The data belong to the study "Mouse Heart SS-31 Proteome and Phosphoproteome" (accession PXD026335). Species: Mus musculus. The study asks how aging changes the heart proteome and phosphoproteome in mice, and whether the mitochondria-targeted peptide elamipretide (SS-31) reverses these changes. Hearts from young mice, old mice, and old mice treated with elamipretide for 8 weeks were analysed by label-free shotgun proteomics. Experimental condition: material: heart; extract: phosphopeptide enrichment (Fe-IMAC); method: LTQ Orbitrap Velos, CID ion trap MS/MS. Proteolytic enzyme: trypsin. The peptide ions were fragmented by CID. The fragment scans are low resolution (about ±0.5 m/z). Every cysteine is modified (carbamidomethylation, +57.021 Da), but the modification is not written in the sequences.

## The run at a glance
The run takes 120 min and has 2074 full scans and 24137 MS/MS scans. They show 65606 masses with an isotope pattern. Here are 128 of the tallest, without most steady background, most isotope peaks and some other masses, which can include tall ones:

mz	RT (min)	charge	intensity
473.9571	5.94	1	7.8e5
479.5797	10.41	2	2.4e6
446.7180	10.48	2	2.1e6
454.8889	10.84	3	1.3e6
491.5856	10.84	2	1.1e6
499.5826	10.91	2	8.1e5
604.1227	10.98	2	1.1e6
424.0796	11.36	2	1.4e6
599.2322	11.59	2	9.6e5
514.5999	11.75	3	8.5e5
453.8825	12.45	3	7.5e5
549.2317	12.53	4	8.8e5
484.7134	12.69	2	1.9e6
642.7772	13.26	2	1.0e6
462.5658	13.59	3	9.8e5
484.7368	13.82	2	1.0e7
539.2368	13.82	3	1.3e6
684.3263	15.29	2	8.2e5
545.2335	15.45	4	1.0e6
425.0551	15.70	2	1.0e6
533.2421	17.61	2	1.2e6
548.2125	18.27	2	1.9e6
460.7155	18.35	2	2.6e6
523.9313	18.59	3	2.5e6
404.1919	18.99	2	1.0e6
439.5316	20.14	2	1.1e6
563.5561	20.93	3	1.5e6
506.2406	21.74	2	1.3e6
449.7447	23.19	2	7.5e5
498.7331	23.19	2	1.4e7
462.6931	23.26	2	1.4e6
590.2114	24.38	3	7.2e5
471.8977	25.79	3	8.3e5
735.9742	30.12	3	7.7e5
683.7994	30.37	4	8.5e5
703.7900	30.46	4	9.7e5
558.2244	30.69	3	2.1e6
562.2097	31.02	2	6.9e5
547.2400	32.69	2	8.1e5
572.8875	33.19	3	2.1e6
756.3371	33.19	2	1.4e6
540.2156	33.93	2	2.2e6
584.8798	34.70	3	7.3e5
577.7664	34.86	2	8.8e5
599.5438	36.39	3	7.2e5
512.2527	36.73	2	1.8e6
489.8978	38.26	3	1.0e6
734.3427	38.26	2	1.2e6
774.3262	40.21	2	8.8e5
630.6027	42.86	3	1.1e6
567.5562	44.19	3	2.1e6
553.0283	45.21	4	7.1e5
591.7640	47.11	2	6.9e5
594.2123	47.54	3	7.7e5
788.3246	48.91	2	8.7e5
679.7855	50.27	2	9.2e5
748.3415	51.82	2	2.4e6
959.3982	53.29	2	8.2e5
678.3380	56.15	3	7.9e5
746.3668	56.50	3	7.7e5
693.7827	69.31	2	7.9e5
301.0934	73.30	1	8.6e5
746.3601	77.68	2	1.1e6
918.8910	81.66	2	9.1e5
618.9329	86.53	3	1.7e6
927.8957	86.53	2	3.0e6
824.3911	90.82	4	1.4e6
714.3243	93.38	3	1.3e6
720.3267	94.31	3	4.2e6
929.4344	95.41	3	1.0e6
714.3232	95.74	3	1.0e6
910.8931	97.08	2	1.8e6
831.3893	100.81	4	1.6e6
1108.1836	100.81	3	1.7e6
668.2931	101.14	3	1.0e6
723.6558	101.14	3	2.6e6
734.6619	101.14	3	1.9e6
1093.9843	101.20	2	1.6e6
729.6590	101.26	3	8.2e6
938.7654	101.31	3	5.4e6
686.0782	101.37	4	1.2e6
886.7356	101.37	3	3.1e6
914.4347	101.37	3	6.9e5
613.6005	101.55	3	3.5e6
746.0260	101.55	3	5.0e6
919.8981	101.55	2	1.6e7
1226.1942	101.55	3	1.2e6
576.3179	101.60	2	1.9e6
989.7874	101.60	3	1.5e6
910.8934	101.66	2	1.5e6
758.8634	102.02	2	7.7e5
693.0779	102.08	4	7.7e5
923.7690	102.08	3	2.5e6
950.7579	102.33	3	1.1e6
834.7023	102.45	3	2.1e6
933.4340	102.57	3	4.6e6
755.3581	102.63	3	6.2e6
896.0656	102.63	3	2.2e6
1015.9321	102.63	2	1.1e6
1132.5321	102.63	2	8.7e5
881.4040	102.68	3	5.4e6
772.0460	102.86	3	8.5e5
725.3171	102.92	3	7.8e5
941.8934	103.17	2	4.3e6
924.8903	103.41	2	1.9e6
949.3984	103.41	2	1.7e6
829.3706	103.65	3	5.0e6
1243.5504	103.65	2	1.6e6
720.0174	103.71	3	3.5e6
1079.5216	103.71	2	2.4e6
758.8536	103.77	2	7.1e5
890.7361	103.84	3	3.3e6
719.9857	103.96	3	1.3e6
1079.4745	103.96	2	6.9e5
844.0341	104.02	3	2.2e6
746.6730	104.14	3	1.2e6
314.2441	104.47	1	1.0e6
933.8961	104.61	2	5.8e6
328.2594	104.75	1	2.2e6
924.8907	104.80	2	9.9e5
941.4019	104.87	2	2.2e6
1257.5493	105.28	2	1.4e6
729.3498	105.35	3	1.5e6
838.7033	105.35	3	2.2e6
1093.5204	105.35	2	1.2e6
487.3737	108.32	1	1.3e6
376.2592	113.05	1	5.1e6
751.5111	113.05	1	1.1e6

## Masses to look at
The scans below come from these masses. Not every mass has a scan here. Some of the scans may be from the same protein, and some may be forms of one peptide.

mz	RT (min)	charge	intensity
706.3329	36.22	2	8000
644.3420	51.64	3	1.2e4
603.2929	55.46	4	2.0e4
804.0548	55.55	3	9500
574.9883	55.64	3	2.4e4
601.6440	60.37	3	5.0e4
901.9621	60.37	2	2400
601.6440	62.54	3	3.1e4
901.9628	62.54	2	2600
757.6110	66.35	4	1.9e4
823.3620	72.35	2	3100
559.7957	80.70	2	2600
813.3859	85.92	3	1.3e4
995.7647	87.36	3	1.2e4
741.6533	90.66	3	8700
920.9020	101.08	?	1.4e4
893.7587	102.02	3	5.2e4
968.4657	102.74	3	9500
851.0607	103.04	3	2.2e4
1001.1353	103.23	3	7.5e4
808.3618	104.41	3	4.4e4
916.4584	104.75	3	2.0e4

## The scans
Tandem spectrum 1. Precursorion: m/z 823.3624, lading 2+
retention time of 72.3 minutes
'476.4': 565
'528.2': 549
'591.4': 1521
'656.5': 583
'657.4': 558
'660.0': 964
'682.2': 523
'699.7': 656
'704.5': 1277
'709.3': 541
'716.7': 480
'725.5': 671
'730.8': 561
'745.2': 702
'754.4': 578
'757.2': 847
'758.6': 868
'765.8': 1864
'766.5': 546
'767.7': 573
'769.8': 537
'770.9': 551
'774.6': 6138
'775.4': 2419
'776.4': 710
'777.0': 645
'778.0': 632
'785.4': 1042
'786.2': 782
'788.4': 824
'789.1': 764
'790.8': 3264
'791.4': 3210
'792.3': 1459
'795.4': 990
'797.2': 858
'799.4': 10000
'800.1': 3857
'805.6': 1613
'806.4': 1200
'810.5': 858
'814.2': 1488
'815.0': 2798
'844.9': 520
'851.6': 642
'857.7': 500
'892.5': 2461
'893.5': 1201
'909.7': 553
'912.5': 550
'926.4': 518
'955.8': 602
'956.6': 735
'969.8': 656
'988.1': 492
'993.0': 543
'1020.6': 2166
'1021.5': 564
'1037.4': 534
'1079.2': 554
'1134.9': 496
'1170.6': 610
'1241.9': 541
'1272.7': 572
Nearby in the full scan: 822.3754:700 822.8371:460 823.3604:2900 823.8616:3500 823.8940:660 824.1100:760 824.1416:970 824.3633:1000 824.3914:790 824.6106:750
Possible peptides: {"MVDS(ph)LQTSLDAETR": "99%"}
Source protein: Myosin-6 (Myh6, Q02566) (or a close relative)
Fragment matches: [(476.4, "y4"), (591.4, "y5"), (656.5, "b6-H3PO4"), (704.5, "y6"), (754.4, "b6"), (774.6, "prec-H3PO4²⁺"), (791.4, "y7"), (792.3, "y7 M+1"), (892.5, "y8"), (893.5, "y8 M+1"), (1020.6, "y9"), (1021.5, "y9 M+1"), (1037.4, "b9-H2O"), (1170.6, "b10"), (1272.7, "b12-H3PO4")]

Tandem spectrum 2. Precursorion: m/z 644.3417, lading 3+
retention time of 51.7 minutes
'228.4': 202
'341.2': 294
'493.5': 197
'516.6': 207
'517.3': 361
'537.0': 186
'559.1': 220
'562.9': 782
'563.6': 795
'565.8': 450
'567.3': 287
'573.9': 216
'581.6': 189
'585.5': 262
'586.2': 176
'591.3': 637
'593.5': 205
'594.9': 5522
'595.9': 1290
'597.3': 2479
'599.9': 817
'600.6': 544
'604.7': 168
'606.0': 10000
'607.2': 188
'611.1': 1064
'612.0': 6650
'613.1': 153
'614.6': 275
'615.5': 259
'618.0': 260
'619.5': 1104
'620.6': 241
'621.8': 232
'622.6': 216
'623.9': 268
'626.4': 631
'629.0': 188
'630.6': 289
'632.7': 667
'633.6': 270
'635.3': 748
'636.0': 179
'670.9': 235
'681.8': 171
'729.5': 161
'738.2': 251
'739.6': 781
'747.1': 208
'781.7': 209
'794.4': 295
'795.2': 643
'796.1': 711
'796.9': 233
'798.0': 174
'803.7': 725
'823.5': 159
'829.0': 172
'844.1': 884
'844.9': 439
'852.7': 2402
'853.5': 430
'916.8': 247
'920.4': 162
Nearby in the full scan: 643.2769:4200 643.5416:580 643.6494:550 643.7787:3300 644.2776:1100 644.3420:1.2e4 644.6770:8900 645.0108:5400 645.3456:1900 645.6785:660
Possible peptides: {"VQLLHSQNTS(ph)LINQKK": "55%", "VQLLHSQNT(ph)SLINQKK": "25%", "VQLLHS(ph)QNTSLINQKK": "15%"}
The site of the modification is ambiguous.
Source protein: Myosin-6 (Myh6, Q02566) (or a close relative)
Fragment matches under the best match: [(341.2, "b3"), (517.3, "y4"), (591.3, "b5"), (594.9, "b10²⁺"), (612.0, "prec-H3PO4³⁺"), (670.9, "y11²⁺"), (739.6, "y12²⁺"), (747.1, "y13-H3PO4²⁺"), (796.1, "y13²⁺"), (803.7, "y14-H3PO4²⁺"), (844.1, "b15-H3PO4²⁺ or y14-NH3²⁺"), (852.7, "y14²⁺"), (920.4, "b8")]

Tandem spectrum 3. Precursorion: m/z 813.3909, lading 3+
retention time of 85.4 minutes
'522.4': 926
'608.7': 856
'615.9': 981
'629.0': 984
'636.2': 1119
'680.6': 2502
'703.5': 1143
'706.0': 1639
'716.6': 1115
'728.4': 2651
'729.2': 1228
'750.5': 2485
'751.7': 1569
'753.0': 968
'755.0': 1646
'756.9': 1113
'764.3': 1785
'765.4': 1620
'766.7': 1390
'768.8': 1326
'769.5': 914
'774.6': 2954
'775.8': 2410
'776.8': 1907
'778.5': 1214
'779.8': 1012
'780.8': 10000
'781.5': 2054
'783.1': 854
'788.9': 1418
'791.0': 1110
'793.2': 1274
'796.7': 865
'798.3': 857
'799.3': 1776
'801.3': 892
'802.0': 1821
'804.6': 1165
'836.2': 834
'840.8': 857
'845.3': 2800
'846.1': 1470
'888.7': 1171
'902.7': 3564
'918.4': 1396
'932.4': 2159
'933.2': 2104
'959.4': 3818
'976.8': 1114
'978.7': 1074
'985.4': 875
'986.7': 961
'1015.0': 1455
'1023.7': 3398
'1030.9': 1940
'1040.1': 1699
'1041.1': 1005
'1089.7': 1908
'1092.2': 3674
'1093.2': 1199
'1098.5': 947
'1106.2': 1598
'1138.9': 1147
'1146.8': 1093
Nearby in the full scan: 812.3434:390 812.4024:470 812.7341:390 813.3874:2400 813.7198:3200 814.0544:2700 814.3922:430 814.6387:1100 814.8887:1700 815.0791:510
Possible peptides: {"(fo)-VQHELDEAEERADIAESQVNK": "80%"}
Source protein: Myosin-6 (Myh6, Q02566) (or a close relative), if the peptide is right
Fragment matches: [(615.9, "y11²⁺"), (680.6, "y12²⁺"), (780.8, "y14²⁺"), (888.7, "y8"), (902.7, "y16²⁺"), (932.4, "b16²⁺ or b8-H2O"), (959.4, "y17²⁺"), (1023.7, "y18²⁺"), (1040.1, "b18²⁺"), (1089.7, "b19²⁺"), (1092.2, "y19²⁺"), (1146.8, "b20²⁺")]

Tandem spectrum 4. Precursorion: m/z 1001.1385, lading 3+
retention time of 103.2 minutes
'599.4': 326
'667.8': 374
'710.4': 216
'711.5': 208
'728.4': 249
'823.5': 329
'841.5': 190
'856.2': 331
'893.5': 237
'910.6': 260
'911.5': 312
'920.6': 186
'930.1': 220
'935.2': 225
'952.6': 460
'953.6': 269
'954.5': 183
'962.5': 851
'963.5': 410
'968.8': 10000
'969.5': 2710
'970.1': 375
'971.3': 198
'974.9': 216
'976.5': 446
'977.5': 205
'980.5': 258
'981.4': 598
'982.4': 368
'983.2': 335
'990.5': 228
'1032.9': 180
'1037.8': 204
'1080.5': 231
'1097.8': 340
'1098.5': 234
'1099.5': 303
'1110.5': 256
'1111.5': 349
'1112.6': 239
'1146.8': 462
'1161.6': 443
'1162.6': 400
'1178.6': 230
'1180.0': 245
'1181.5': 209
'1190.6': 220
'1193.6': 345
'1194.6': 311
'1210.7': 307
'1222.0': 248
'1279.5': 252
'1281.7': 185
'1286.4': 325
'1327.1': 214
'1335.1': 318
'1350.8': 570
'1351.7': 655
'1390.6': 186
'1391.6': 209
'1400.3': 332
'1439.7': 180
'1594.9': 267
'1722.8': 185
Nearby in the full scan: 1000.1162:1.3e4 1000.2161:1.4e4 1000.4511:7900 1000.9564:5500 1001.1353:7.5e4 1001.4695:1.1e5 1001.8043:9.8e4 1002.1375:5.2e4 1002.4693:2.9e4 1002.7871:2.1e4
Possible peptides: {"(pyro)-QLEVEKLELQSALEEAEAS(ph)LEHEEGK": "98%"}
Source protein: Myosin-6 (Myh6, Q02566)
Fragment matches: [(599.4, "y5"), (728.4, "y6"), (823.5, "b7"), (841.5, "y7"), (910.6, "y8-H3PO4"), (952.6, "b8"), (953.6, "b8 M+1"), (968.8, "prec-H3PO4³⁺"), (976.5, "y18-H3PO4²⁺"), (981.4, "y9-H3PO4"), (982.4, "y9-H3PO4 M+1"), (990.5, "y8-H2O"), (1110.5, "y10-H3PO4"), (1146.8, "y20²⁺"), (1161.6, "y21-H3PO4²⁺"), (1190.6, "y10-H2O"), (1210.7, "y21²⁺"), (1279.5, "y11"), (1286.4, "b23-H3PO4²⁺"), (1335.1, "b23²⁺"), (1350.8, "b24-H3PO4²⁺"), (1351.7, "b12"), (1439.7, "y13-H3PO4")]

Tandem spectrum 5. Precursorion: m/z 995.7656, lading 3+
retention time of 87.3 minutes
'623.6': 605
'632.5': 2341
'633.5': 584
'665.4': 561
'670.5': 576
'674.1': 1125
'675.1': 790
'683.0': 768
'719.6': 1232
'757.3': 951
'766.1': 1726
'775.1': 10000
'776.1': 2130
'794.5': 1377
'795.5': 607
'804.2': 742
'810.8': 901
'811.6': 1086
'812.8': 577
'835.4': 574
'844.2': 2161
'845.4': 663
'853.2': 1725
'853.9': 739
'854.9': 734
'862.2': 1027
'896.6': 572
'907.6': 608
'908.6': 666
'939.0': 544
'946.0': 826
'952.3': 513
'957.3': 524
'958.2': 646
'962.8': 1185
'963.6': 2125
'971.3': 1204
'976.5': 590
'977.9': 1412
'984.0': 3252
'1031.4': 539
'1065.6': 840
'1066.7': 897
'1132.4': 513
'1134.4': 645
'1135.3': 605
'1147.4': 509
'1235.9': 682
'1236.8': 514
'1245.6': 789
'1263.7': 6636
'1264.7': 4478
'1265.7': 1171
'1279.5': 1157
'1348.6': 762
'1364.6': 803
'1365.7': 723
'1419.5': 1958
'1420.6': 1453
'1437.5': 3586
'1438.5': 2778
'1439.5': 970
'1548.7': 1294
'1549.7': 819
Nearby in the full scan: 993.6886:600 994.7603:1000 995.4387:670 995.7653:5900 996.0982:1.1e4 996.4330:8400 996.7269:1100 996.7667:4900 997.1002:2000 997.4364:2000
Possible peptides: {"SNS(ph)FSDEREFSAPSTPTGTLEFAGGDAK": "40%", "S(ph)NSFSDEREFSAPSTPTGTLEFAGGDAK": "25%", "SNSFS(ph)DEREFSAPSTPTGTLEFAGGDAK": "20%"}
The site of the modification is ambiguous.
Source protein: AHNAK nucleoprotein (Ahnak, E9Q616)
Fragment matches under the best match: [(632.5, "y13²⁺"), (665.4, "y7"), (670.5, "b12-H3PO4²⁺"), (674.1, "y14-H2O²⁺"), (683.0, "y14²⁺"), (719.6, "b12²⁺"), (766.1, "y16-H2O²⁺"), (775.1, "y16²⁺"), (794.5, "y8"), (795.5, "y8 M+1"), (811.6, "b14²⁺"), (862.2, "b15²⁺"), (907.6, "y9"), (963.6, "prec-H3PO4³⁺"), (1065.6, "y11"), (1132.4, "b9"), (1245.6, "y13-H2O"), (1263.7, "y13"), (1264.7, "y13 M+1"), (1279.5, "b10"), (1348.6, "b11-H2O"), (1364.6, "y14"), (1365.7, "y14 M+1"), (1419.5, "b12-H2O"), (1437.5, "b12"), (1438.5, "b12 M+1"), (1548.7, "y16"), (1549.7, "y16 M+1")]

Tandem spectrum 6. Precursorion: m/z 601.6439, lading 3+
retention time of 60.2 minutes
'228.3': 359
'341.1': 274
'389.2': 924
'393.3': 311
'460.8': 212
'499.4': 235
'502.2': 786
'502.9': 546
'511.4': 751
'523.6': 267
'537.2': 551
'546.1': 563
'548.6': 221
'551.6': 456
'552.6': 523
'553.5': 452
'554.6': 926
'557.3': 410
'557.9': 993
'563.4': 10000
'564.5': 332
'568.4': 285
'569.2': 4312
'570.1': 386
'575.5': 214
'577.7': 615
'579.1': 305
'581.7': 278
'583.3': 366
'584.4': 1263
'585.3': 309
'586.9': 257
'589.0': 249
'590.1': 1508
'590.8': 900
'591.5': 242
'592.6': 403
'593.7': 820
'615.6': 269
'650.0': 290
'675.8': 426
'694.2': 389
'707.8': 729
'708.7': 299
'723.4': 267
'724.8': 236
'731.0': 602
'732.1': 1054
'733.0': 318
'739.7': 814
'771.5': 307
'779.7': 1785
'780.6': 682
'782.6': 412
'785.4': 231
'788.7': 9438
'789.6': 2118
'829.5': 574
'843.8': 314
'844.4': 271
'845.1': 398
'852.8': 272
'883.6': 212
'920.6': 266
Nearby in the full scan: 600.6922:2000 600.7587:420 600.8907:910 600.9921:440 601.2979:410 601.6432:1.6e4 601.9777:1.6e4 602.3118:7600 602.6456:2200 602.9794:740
Possible peptides: {"VQLLHSQNTS(ph)LINQK": "90%", "VQLLHSQNT(ph)SLINQK": "10%"}
The site of the modification is ambiguous.
Source protein: Myosin-6 (Myh6, Q02566) (or a close relative)
Fragment matches under the best match: [(341.1, "b3"), (389.2, "y3"), (546.1, "b10-H3PO4²⁺"), (554.6, "y9-H2O²⁺ or y9-NH3²⁺"), (557.9, "y10-H3PO4²⁺"), (563.4, "y9²⁺"), (569.2, "prec-H3PO4³⁺"), (732.1, "y12²⁺"), (739.7, "y13-H3PO4²⁺"), (785.4, "y7-H3PO4"), (788.7, "y13²⁺"), (883.6, "y7"), (920.6, "b8")]

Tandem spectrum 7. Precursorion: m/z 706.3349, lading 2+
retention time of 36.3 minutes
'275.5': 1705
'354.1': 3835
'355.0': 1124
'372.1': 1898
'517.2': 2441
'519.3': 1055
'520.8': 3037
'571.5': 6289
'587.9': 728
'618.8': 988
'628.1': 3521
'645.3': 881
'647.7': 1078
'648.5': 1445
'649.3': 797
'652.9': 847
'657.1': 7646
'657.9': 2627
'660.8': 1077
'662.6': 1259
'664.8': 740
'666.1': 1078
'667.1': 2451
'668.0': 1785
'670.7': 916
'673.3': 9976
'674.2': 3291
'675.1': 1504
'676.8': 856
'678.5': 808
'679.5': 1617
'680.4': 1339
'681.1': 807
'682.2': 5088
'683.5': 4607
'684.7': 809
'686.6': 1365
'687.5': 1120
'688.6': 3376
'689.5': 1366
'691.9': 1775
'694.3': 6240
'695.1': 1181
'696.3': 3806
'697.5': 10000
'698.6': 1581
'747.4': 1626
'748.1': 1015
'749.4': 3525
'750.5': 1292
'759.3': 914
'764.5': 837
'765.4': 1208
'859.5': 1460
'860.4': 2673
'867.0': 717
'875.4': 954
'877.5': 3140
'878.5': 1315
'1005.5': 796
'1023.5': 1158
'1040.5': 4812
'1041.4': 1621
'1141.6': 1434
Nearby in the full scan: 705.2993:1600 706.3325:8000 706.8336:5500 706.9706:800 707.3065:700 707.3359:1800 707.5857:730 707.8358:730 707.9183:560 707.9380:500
Possible peptides: {"(fo)-ELTYQTEEDKK": "90%"}
Source protein: Myosin-6 (Myh6, Q02566)
Fragment matches: [(354.1, "b3-H2O"), (355.0, "b3-H2O M+1"), (372.1, "b3"), (517.2, "b4-H2O"), (519.3, "y4"), (520.8, "y8²⁺"), (571.5, "y9²⁺"), (628.1, "y10²⁺"), (645.3, "b5-H2O"), (697.5, "prec-H2O²⁺"), (747.4, "b6-NH3"), (749.4, "y6"), (750.5, "y6 M+1"), (764.5, "b6"), (859.5, "y7-H2O"), (860.4, "y7-NH3"), (875.4, "b7-H2O"), (877.5, "y7"), (878.5, "y7 M+1"), (1005.5, "b8-NH3"), (1023.5, "y8-NH3"), (1040.5, "y8"), (1041.4, "y8 M+1"), (1141.6, "y9")]

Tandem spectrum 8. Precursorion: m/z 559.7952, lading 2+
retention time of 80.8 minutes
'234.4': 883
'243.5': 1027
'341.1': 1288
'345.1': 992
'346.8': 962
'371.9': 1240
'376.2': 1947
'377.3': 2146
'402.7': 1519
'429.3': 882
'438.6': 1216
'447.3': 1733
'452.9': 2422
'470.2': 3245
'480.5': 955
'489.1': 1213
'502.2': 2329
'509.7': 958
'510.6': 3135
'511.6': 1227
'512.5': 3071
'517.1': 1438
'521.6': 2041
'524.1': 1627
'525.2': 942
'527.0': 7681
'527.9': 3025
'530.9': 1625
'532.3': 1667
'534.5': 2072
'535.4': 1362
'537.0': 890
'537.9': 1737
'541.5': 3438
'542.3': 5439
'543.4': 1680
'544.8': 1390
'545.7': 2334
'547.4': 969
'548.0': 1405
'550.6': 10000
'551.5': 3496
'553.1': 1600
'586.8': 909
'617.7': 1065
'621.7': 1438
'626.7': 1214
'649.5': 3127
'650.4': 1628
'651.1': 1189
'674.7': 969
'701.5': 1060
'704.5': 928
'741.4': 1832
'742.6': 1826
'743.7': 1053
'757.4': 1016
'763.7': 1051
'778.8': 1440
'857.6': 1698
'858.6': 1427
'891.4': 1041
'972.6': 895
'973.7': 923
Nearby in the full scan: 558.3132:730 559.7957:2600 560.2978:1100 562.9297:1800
Possible peptides: {"(fo)-AQLEFNQIK": "90%"}
Source protein: Myosin-6 (Myh6, Q02566) (or a close relative)
Fragment matches: [(341.1, "b3"), (470.2, "b4"), (502.2, "y4"), (510.6, "y8²⁺"), (550.6, "prec-H2O²⁺"), (649.5, "y5"), (650.4, "y5 M+1"), (891.4, "y7"), (972.6, "b8")]

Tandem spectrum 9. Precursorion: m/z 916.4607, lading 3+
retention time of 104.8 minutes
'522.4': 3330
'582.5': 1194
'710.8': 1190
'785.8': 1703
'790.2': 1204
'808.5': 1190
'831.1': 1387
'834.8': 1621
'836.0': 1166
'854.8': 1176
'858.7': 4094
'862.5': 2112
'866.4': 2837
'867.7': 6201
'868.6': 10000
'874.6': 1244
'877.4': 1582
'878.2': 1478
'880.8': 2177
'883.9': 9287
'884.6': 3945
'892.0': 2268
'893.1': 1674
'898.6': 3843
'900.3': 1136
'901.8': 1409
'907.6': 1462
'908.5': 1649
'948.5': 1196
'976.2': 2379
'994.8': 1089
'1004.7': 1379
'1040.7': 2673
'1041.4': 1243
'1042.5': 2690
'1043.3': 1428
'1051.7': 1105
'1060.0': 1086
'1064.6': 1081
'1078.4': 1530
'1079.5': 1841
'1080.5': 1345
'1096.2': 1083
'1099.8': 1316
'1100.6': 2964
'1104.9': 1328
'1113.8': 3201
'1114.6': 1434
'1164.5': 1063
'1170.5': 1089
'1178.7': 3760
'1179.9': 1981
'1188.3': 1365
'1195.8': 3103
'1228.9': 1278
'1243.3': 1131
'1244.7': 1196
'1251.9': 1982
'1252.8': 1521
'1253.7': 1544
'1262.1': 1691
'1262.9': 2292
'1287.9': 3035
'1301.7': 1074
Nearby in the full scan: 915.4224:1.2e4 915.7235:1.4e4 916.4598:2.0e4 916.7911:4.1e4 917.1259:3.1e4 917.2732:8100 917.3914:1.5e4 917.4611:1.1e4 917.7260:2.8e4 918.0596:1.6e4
Possible peptides: {"(fo)-VPPETIDSVIVGNVMQSSSDAAYLAR": "40%"}
Source protein: 3-ketoacyl-CoA thiolase, mitochondrial (Acaa2, Q8BWT1), if the peptide is right
Fragment matches: [(522.4, "y4"), (785.8, "y15²⁺"), (854.8, "b16²⁺"), (866.4, "y8"), (948.5, "b9-H2O"), (1040.7, "y10"), (1078.4, "b21²⁺"), (1079.5, "b10"), (1080.5, "b10 M+1"), (1113.8, "b22²⁺"), (1178.7, "b11"), (1179.9, "b11 M+1"), (1251.9, "b24²⁺")]

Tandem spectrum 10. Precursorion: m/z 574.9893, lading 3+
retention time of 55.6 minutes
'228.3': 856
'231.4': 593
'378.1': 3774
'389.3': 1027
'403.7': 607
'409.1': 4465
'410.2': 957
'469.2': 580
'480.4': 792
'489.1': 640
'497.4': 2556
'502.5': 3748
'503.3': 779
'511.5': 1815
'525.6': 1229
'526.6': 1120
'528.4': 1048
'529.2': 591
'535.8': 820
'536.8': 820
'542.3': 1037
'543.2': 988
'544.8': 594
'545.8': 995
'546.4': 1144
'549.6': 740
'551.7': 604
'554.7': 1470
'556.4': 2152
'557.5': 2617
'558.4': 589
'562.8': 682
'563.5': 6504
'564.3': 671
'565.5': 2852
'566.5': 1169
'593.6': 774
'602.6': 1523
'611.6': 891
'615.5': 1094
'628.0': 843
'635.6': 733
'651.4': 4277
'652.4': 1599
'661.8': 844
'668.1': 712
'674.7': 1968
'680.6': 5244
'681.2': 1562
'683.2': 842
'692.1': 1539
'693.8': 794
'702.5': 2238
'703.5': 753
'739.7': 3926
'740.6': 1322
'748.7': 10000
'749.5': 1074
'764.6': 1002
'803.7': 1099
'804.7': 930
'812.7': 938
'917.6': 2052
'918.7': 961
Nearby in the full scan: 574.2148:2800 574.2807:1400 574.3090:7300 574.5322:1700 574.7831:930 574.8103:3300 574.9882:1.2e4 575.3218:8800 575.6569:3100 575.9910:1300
Against scan 6, the neutral mass is about 79.96 Da lighter. Shared peaks include that scan's y3. Moved by the same mass, divided by the ion's charge: scan 6's y12²⁺ to 692.1, y13²⁺ to 748.7.
Possible peptides: {"VQLLHSQNTSLINQK": "99%"}
Source protein: Myosin-6 (Myh6, Q02566) (or a close relative)
Fragment matches: [(228.3, "b2"), (389.3, "y3"), (403.7, "b7²⁺"), (502.5, "y4"), (503.3, "y4 M+1"), (511.5, "b9²⁺"), (542.3, "y14³⁺"), (602.6, "b11-H2O²⁺"), (611.6, "b11²⁺"), (615.5, "y5"), (635.6, "y11²⁺"), (668.1, "b12²⁺"), (692.1, "y12²⁺"), (702.5, "y6"), (703.5, "y6 M+1"), (748.7, "y13²⁺"), (803.7, "y7 or y14-H2O²⁺"), (812.7, "y14²⁺"), (917.6, "y8"), (918.7, "y8 M+1")]

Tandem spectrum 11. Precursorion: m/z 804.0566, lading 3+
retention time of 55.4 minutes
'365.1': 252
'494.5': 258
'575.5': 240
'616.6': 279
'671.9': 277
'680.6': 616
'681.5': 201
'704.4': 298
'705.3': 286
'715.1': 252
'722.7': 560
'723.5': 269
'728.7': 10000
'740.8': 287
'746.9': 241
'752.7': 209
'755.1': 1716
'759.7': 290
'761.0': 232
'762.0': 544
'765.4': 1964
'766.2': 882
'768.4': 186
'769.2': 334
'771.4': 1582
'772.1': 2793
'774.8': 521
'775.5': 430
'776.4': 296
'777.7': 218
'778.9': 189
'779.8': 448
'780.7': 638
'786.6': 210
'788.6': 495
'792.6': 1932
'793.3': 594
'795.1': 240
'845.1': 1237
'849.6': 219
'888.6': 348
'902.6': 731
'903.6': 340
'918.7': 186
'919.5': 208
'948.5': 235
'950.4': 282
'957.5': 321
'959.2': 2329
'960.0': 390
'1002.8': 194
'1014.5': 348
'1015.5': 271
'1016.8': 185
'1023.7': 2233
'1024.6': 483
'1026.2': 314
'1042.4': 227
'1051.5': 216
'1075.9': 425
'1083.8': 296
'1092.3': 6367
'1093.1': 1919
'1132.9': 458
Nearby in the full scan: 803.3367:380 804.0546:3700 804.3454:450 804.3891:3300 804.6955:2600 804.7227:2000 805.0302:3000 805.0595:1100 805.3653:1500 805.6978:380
Possible peptides: {"VQHELDEAEERADIAESQVNK": "99%"}
Source protein: Myosin-6 (Myh6, Q02566) (or a close relative)
Fragment matches: [(365.1, "b3"), (575.5, "y5"), (728.7, "y19³⁺"), (762.0, "b13²⁺"), (765.4, "y20-H2O³⁺ or y20-NH3³⁺"), (771.4, "y14-H2O²⁺ or y20³⁺"), (775.5, "y7"), (845.1, "y15²⁺ or b15-H2O²⁺"), (888.6, "y8"), (902.6, "y16²⁺"), (959.2, "y17²⁺"), (1023.7, "y18²⁺"), (1051.5, "b9"), (1092.3, "y19²⁺")]

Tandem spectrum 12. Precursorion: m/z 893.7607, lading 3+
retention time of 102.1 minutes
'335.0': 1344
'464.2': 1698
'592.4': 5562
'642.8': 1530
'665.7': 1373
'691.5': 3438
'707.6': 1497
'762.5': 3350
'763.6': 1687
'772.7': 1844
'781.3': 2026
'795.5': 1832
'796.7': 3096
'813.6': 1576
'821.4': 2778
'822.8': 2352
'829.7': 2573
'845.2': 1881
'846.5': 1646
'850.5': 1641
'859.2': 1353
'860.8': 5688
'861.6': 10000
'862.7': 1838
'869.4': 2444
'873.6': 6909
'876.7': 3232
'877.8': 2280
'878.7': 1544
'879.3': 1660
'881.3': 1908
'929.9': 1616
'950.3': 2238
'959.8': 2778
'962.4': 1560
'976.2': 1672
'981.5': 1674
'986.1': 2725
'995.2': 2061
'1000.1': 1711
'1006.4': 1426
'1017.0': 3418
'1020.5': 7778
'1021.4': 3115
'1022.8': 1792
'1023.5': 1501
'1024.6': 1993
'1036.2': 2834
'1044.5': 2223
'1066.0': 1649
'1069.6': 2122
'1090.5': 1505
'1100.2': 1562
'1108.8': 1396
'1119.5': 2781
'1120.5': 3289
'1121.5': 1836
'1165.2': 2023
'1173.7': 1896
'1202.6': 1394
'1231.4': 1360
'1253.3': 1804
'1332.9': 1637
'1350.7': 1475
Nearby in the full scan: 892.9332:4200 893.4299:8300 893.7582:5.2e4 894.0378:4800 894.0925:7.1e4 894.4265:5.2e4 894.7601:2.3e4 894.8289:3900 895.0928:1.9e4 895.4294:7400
Possible peptides: {"(fo)-KKMESDLTQLQTEVEEAVQECR": "70%"}
Source protein: Myosin-6 (Myh6, Q02566), if the peptide is right
Fragment matches: [(464.2, "y3"), (592.4, "y4"), (691.5, "y5"), (707.6, "b12-H2O²⁺"), (762.5, "y6"), (763.6, "y6 M+1"), (781.3, "b13²⁺"), (959.8, "b16²⁺"), (995.2, "b17²⁺"), (1020.5, "y8"), (1021.4, "y8 M+1"), (1024.6, "y17²⁺"), (1044.5, "b18²⁺"), (1108.8, "b19²⁺"), (1119.5, "y9"), (1202.6, "b10"), (1253.3, "b21²⁺ or y21-H2O²⁺")]

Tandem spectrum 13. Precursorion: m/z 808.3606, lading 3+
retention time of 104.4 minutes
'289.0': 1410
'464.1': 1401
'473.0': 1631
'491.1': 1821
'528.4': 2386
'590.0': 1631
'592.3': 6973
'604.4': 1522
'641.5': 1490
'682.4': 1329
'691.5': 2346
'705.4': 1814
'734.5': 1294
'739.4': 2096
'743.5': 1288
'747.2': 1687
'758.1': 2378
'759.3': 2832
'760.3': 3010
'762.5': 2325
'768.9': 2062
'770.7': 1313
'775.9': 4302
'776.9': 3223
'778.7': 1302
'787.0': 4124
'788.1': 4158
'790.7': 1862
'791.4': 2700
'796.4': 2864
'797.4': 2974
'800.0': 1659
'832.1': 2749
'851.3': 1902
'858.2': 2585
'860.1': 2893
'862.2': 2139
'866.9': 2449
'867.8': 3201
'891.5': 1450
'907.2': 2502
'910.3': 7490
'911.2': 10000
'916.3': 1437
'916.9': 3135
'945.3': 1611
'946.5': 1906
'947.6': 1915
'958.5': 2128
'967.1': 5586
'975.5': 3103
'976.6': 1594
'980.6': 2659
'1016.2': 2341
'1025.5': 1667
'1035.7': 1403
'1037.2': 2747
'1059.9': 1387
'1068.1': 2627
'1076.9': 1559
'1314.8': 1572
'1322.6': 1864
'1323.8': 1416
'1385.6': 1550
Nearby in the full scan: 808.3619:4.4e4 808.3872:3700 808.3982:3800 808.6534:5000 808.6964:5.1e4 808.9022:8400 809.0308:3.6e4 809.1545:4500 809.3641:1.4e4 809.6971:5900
Possible peptides: {"(fo)-MESDLTQLQTEVEEAVQECR": "85%"}
Source protein: Myosin-6 (Myh6, Q02566)
Fragment matches: [(289.0, "b2"), (464.1, "y3"), (491.1, "b4"), (592.3, "y4"), (604.4, "b5"), (691.5, "y5"), (705.4, "b6"), (739.4, "y12²⁺"), (762.5, "y6"), (787.0, "y13-H2O²⁺"), (860.1, "y14²⁺"), (866.9, "b15²⁺"), (891.5, "y7"), (910.3, "y15²⁺"), (916.3, "b16²⁺"), (946.5, "b8"), (967.1, "y16²⁺"), (980.6, "b17²⁺"), (1068.1, "y18²⁺"), (1385.6, "b12-H2O")]

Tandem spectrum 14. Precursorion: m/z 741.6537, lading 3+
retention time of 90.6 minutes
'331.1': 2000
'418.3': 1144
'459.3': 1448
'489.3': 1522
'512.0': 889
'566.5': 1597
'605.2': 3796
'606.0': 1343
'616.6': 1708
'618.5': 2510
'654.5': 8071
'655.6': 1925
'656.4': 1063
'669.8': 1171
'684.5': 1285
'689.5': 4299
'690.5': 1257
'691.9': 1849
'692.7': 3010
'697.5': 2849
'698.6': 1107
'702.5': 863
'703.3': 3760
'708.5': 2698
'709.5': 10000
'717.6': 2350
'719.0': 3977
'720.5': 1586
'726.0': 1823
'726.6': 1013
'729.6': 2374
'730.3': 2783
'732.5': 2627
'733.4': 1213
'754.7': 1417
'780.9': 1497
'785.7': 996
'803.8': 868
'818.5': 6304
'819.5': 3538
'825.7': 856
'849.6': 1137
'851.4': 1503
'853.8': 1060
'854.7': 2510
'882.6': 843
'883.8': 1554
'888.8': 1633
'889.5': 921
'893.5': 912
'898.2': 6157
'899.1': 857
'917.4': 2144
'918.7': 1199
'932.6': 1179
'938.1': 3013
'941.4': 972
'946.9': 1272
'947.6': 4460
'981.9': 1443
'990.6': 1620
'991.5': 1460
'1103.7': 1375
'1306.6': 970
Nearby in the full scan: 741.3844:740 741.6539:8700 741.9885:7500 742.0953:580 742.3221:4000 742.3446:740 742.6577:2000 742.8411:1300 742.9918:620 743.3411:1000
Possible peptides: {"S(ph)SKAS(ph)LGSLEGEVEAEASSPK": "25%", "SS(ph)KAS(ph)LGSLEGEVEAEASSPK": "25%", "S(ph)S(ph)KASLGSLEGEVEAEASSPK": "20%", "S(ph)SKASLGS(ph)LEGEVEAEASSPK": "10%"}
The site of the modification is ambiguous.
Source protein: AHNAK nucleoprotein (Ahnak, E9Q616), if the peptide is right
Fragment matches under the best match: [(418.3, "y4"), (459.3, "y9²⁺"), (489.3, "y5"), (512.0, "b10-H3PO4²⁺"), (605.2, "b12-H3PO4²⁺"), (618.5, "y6"), (689.5, "y7"), (690.5, "y7 M+1"), (703.3, "b13²⁺"), (709.5, "prec-H3PO4³⁺"), (719.0, "b14-H3PO4²⁺"), (754.7, "b15-H3PO4²⁺"), (803.8, "b15²⁺"), (818.5, "y8"), (819.5, "y8 M+1"), (854.7, "b17-H3PO4²⁺"), (893.5, "b9-H3PO4"), (898.2, "b18-H3PO4²⁺"), (938.1, "b18-H2O²⁺"), (946.9, "b18²⁺"), (990.6, "b19²⁺"), (1103.7, "y11"), (1306.6, "b12")]

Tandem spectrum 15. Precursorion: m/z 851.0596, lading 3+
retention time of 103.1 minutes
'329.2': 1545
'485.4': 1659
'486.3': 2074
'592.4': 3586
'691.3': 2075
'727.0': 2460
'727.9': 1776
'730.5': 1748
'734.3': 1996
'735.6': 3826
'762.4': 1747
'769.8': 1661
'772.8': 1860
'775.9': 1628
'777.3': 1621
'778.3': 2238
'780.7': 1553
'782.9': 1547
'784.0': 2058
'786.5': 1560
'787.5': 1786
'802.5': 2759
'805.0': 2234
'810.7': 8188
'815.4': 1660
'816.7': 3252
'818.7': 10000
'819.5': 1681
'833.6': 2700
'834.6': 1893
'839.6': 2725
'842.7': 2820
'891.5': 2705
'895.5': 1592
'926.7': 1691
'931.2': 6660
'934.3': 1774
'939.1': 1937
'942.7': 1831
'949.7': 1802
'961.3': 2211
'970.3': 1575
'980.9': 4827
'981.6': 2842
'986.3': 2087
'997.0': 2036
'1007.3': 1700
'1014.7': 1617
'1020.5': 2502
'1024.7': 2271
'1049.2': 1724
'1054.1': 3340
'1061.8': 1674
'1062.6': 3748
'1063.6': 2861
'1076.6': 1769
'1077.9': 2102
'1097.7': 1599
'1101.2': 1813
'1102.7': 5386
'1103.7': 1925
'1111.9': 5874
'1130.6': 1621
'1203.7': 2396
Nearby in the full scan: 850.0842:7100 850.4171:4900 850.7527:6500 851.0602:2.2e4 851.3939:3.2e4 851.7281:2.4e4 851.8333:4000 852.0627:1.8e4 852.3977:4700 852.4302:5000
Possible peptides: {"(fo)-KMESDLTQLQTEVEEAVQECR": "35%"}
Source protein: Myosin-6 (Myh6, Q02566), if the peptide is right
Fragment matches: [(486.3, "b4-H2O"), (592.4, "y4"), (691.3, "y5"), (762.4, "y6"), (833.6, "b7"), (891.5, "y7"), (895.5, "b15²⁺"), (931.2, "b16²⁺"), (980.9, "b17²⁺"), (1020.5, "y8"), (1024.7, "y17²⁺")]

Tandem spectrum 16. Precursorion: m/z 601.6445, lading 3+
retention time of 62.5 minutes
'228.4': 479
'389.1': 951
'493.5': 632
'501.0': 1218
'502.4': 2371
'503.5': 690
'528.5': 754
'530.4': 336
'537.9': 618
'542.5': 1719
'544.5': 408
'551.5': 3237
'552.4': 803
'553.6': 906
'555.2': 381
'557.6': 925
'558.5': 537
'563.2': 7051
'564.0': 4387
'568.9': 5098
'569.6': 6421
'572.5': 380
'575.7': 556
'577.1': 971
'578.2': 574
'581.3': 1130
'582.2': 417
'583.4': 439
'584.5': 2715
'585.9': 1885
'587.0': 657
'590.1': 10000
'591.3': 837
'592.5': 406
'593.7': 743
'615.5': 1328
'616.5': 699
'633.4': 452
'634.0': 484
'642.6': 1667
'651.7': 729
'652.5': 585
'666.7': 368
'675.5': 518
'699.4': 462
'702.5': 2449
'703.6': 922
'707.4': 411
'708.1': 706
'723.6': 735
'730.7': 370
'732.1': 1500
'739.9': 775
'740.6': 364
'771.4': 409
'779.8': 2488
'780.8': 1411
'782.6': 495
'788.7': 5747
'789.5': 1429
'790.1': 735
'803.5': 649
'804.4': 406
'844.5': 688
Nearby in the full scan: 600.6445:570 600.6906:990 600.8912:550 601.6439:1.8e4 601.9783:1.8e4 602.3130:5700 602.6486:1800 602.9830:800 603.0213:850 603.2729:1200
The same precursor as scan 6, but 2 min later. A modification may sit on another residue here, which would move the fragments between the two sites. Shared peaks include that scan's y3, y12²⁺ and y13²⁺.
Possible peptides: {"VQLLHS(ph)QNTSLINQK": "90%", "VQLLHSQNT(ph)SLINQK": "5%"}
The site of the modification is ambiguous.
Source protein: Myosin-6 (Myh6, Q02566) (or a close relative)
Fragment matches under the best match: [(389.1, "y3"), (501.0, "b8²⁺"), (502.4, "y4"), (503.5, "y4 M+1"), (542.5, "b9-H2O²⁺"), (551.5, "b9²⁺"), (585.9, "b10-H2O²⁺"), (615.5, "y5"), (616.5, "y5 M+1"), (642.6, "b11-H2O²⁺"), (675.5, "y11²⁺"), (702.5, "y6"), (703.6, "y6 M+1"), (708.1, "b12²⁺"), (732.1, "y12²⁺"), (788.7, "y13²⁺")]

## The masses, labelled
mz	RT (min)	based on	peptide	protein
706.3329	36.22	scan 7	(fo)-ELTYQTEEDKK	Myh6
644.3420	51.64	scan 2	VQLLHSQNTS(ph)LINQKK (site uncertain)	Myh6 (or a close relative)
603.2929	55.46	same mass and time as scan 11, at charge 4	VQHELDEAEERADIAESQVNK	Myh6 (or a close relative)
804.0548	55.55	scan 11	VQHELDEAEERADIAESQVNK	Myh6 (or a close relative)
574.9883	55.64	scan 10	VQLLHSQNTSLINQK	Myh6 (or a close relative)
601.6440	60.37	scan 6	VQLLHSQNTS(ph)LINQK (site uncertain)	Myh6 (or a close relative)
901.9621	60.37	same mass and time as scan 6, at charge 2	VQLLHSQNTS(ph)LINQK (site uncertain)	Myh6 (or a close relative)
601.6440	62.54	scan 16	VQLLHS(ph)QNTSLINQK (site uncertain)	Myh6 (or a close relative)
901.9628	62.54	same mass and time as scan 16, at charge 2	VQLLHS(ph)QNTSLINQK (site uncertain)	Myh6 (or a close relative)
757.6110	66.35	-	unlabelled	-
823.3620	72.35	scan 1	MVDS(ph)LQTSLDAETR	Myh6 (or a close relative)
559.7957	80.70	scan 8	(fo)-AQLEFNQIK	Myh6 (or a close relative)
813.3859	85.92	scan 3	(fo)-VQHELDEAEERADIAESQVNK (uncertain)	Myh6 (or a close relative), if the peptide is right
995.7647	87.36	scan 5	SNS(ph)FSDEREFSAPSTPTGTLEFAGGDAK (site uncertain)	Ahnak
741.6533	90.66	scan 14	S(ph)SKAS(ph)LGSLEGEVEAEASSPK (only a guess)	Ahnak, if the peptide is right
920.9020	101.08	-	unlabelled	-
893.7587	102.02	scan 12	(fo)-KKMESDLTQLQTEVEEAVQECR (uncertain)	Myh6, if the peptide is right
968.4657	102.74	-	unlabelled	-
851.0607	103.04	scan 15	(fo)-KMESDLTQLQTEVEEAVQECR (only a guess)	Myh6, if the peptide is right
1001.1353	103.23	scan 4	(pyro)-QLEVEKLELQSALEEAEAS(ph)LEHEEGK	Myh6
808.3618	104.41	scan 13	(fo)-MESDLTQLQTEVEEAVQECR	Myh6
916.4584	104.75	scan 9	(fo)-VPPETIDSVIVGNVMQSSSDAAYLAR (only a guess)	Acaa2, if the peptide is right

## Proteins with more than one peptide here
- Scans 1, 2, 4, 6, 7, 8, 10, 11, 13 and 16: 8 peptides of Myosin-6 (Myh6, Q02566). These scans cover residues 1534-1559, 1563-1571, 1595-1608, 1715-1730, 1732-1751, 1851-1861 and 1901-1921 of its 1938 residues. 5 of the peptides could also come from a close relative. Scans 3, 12 and 15 may belong here too.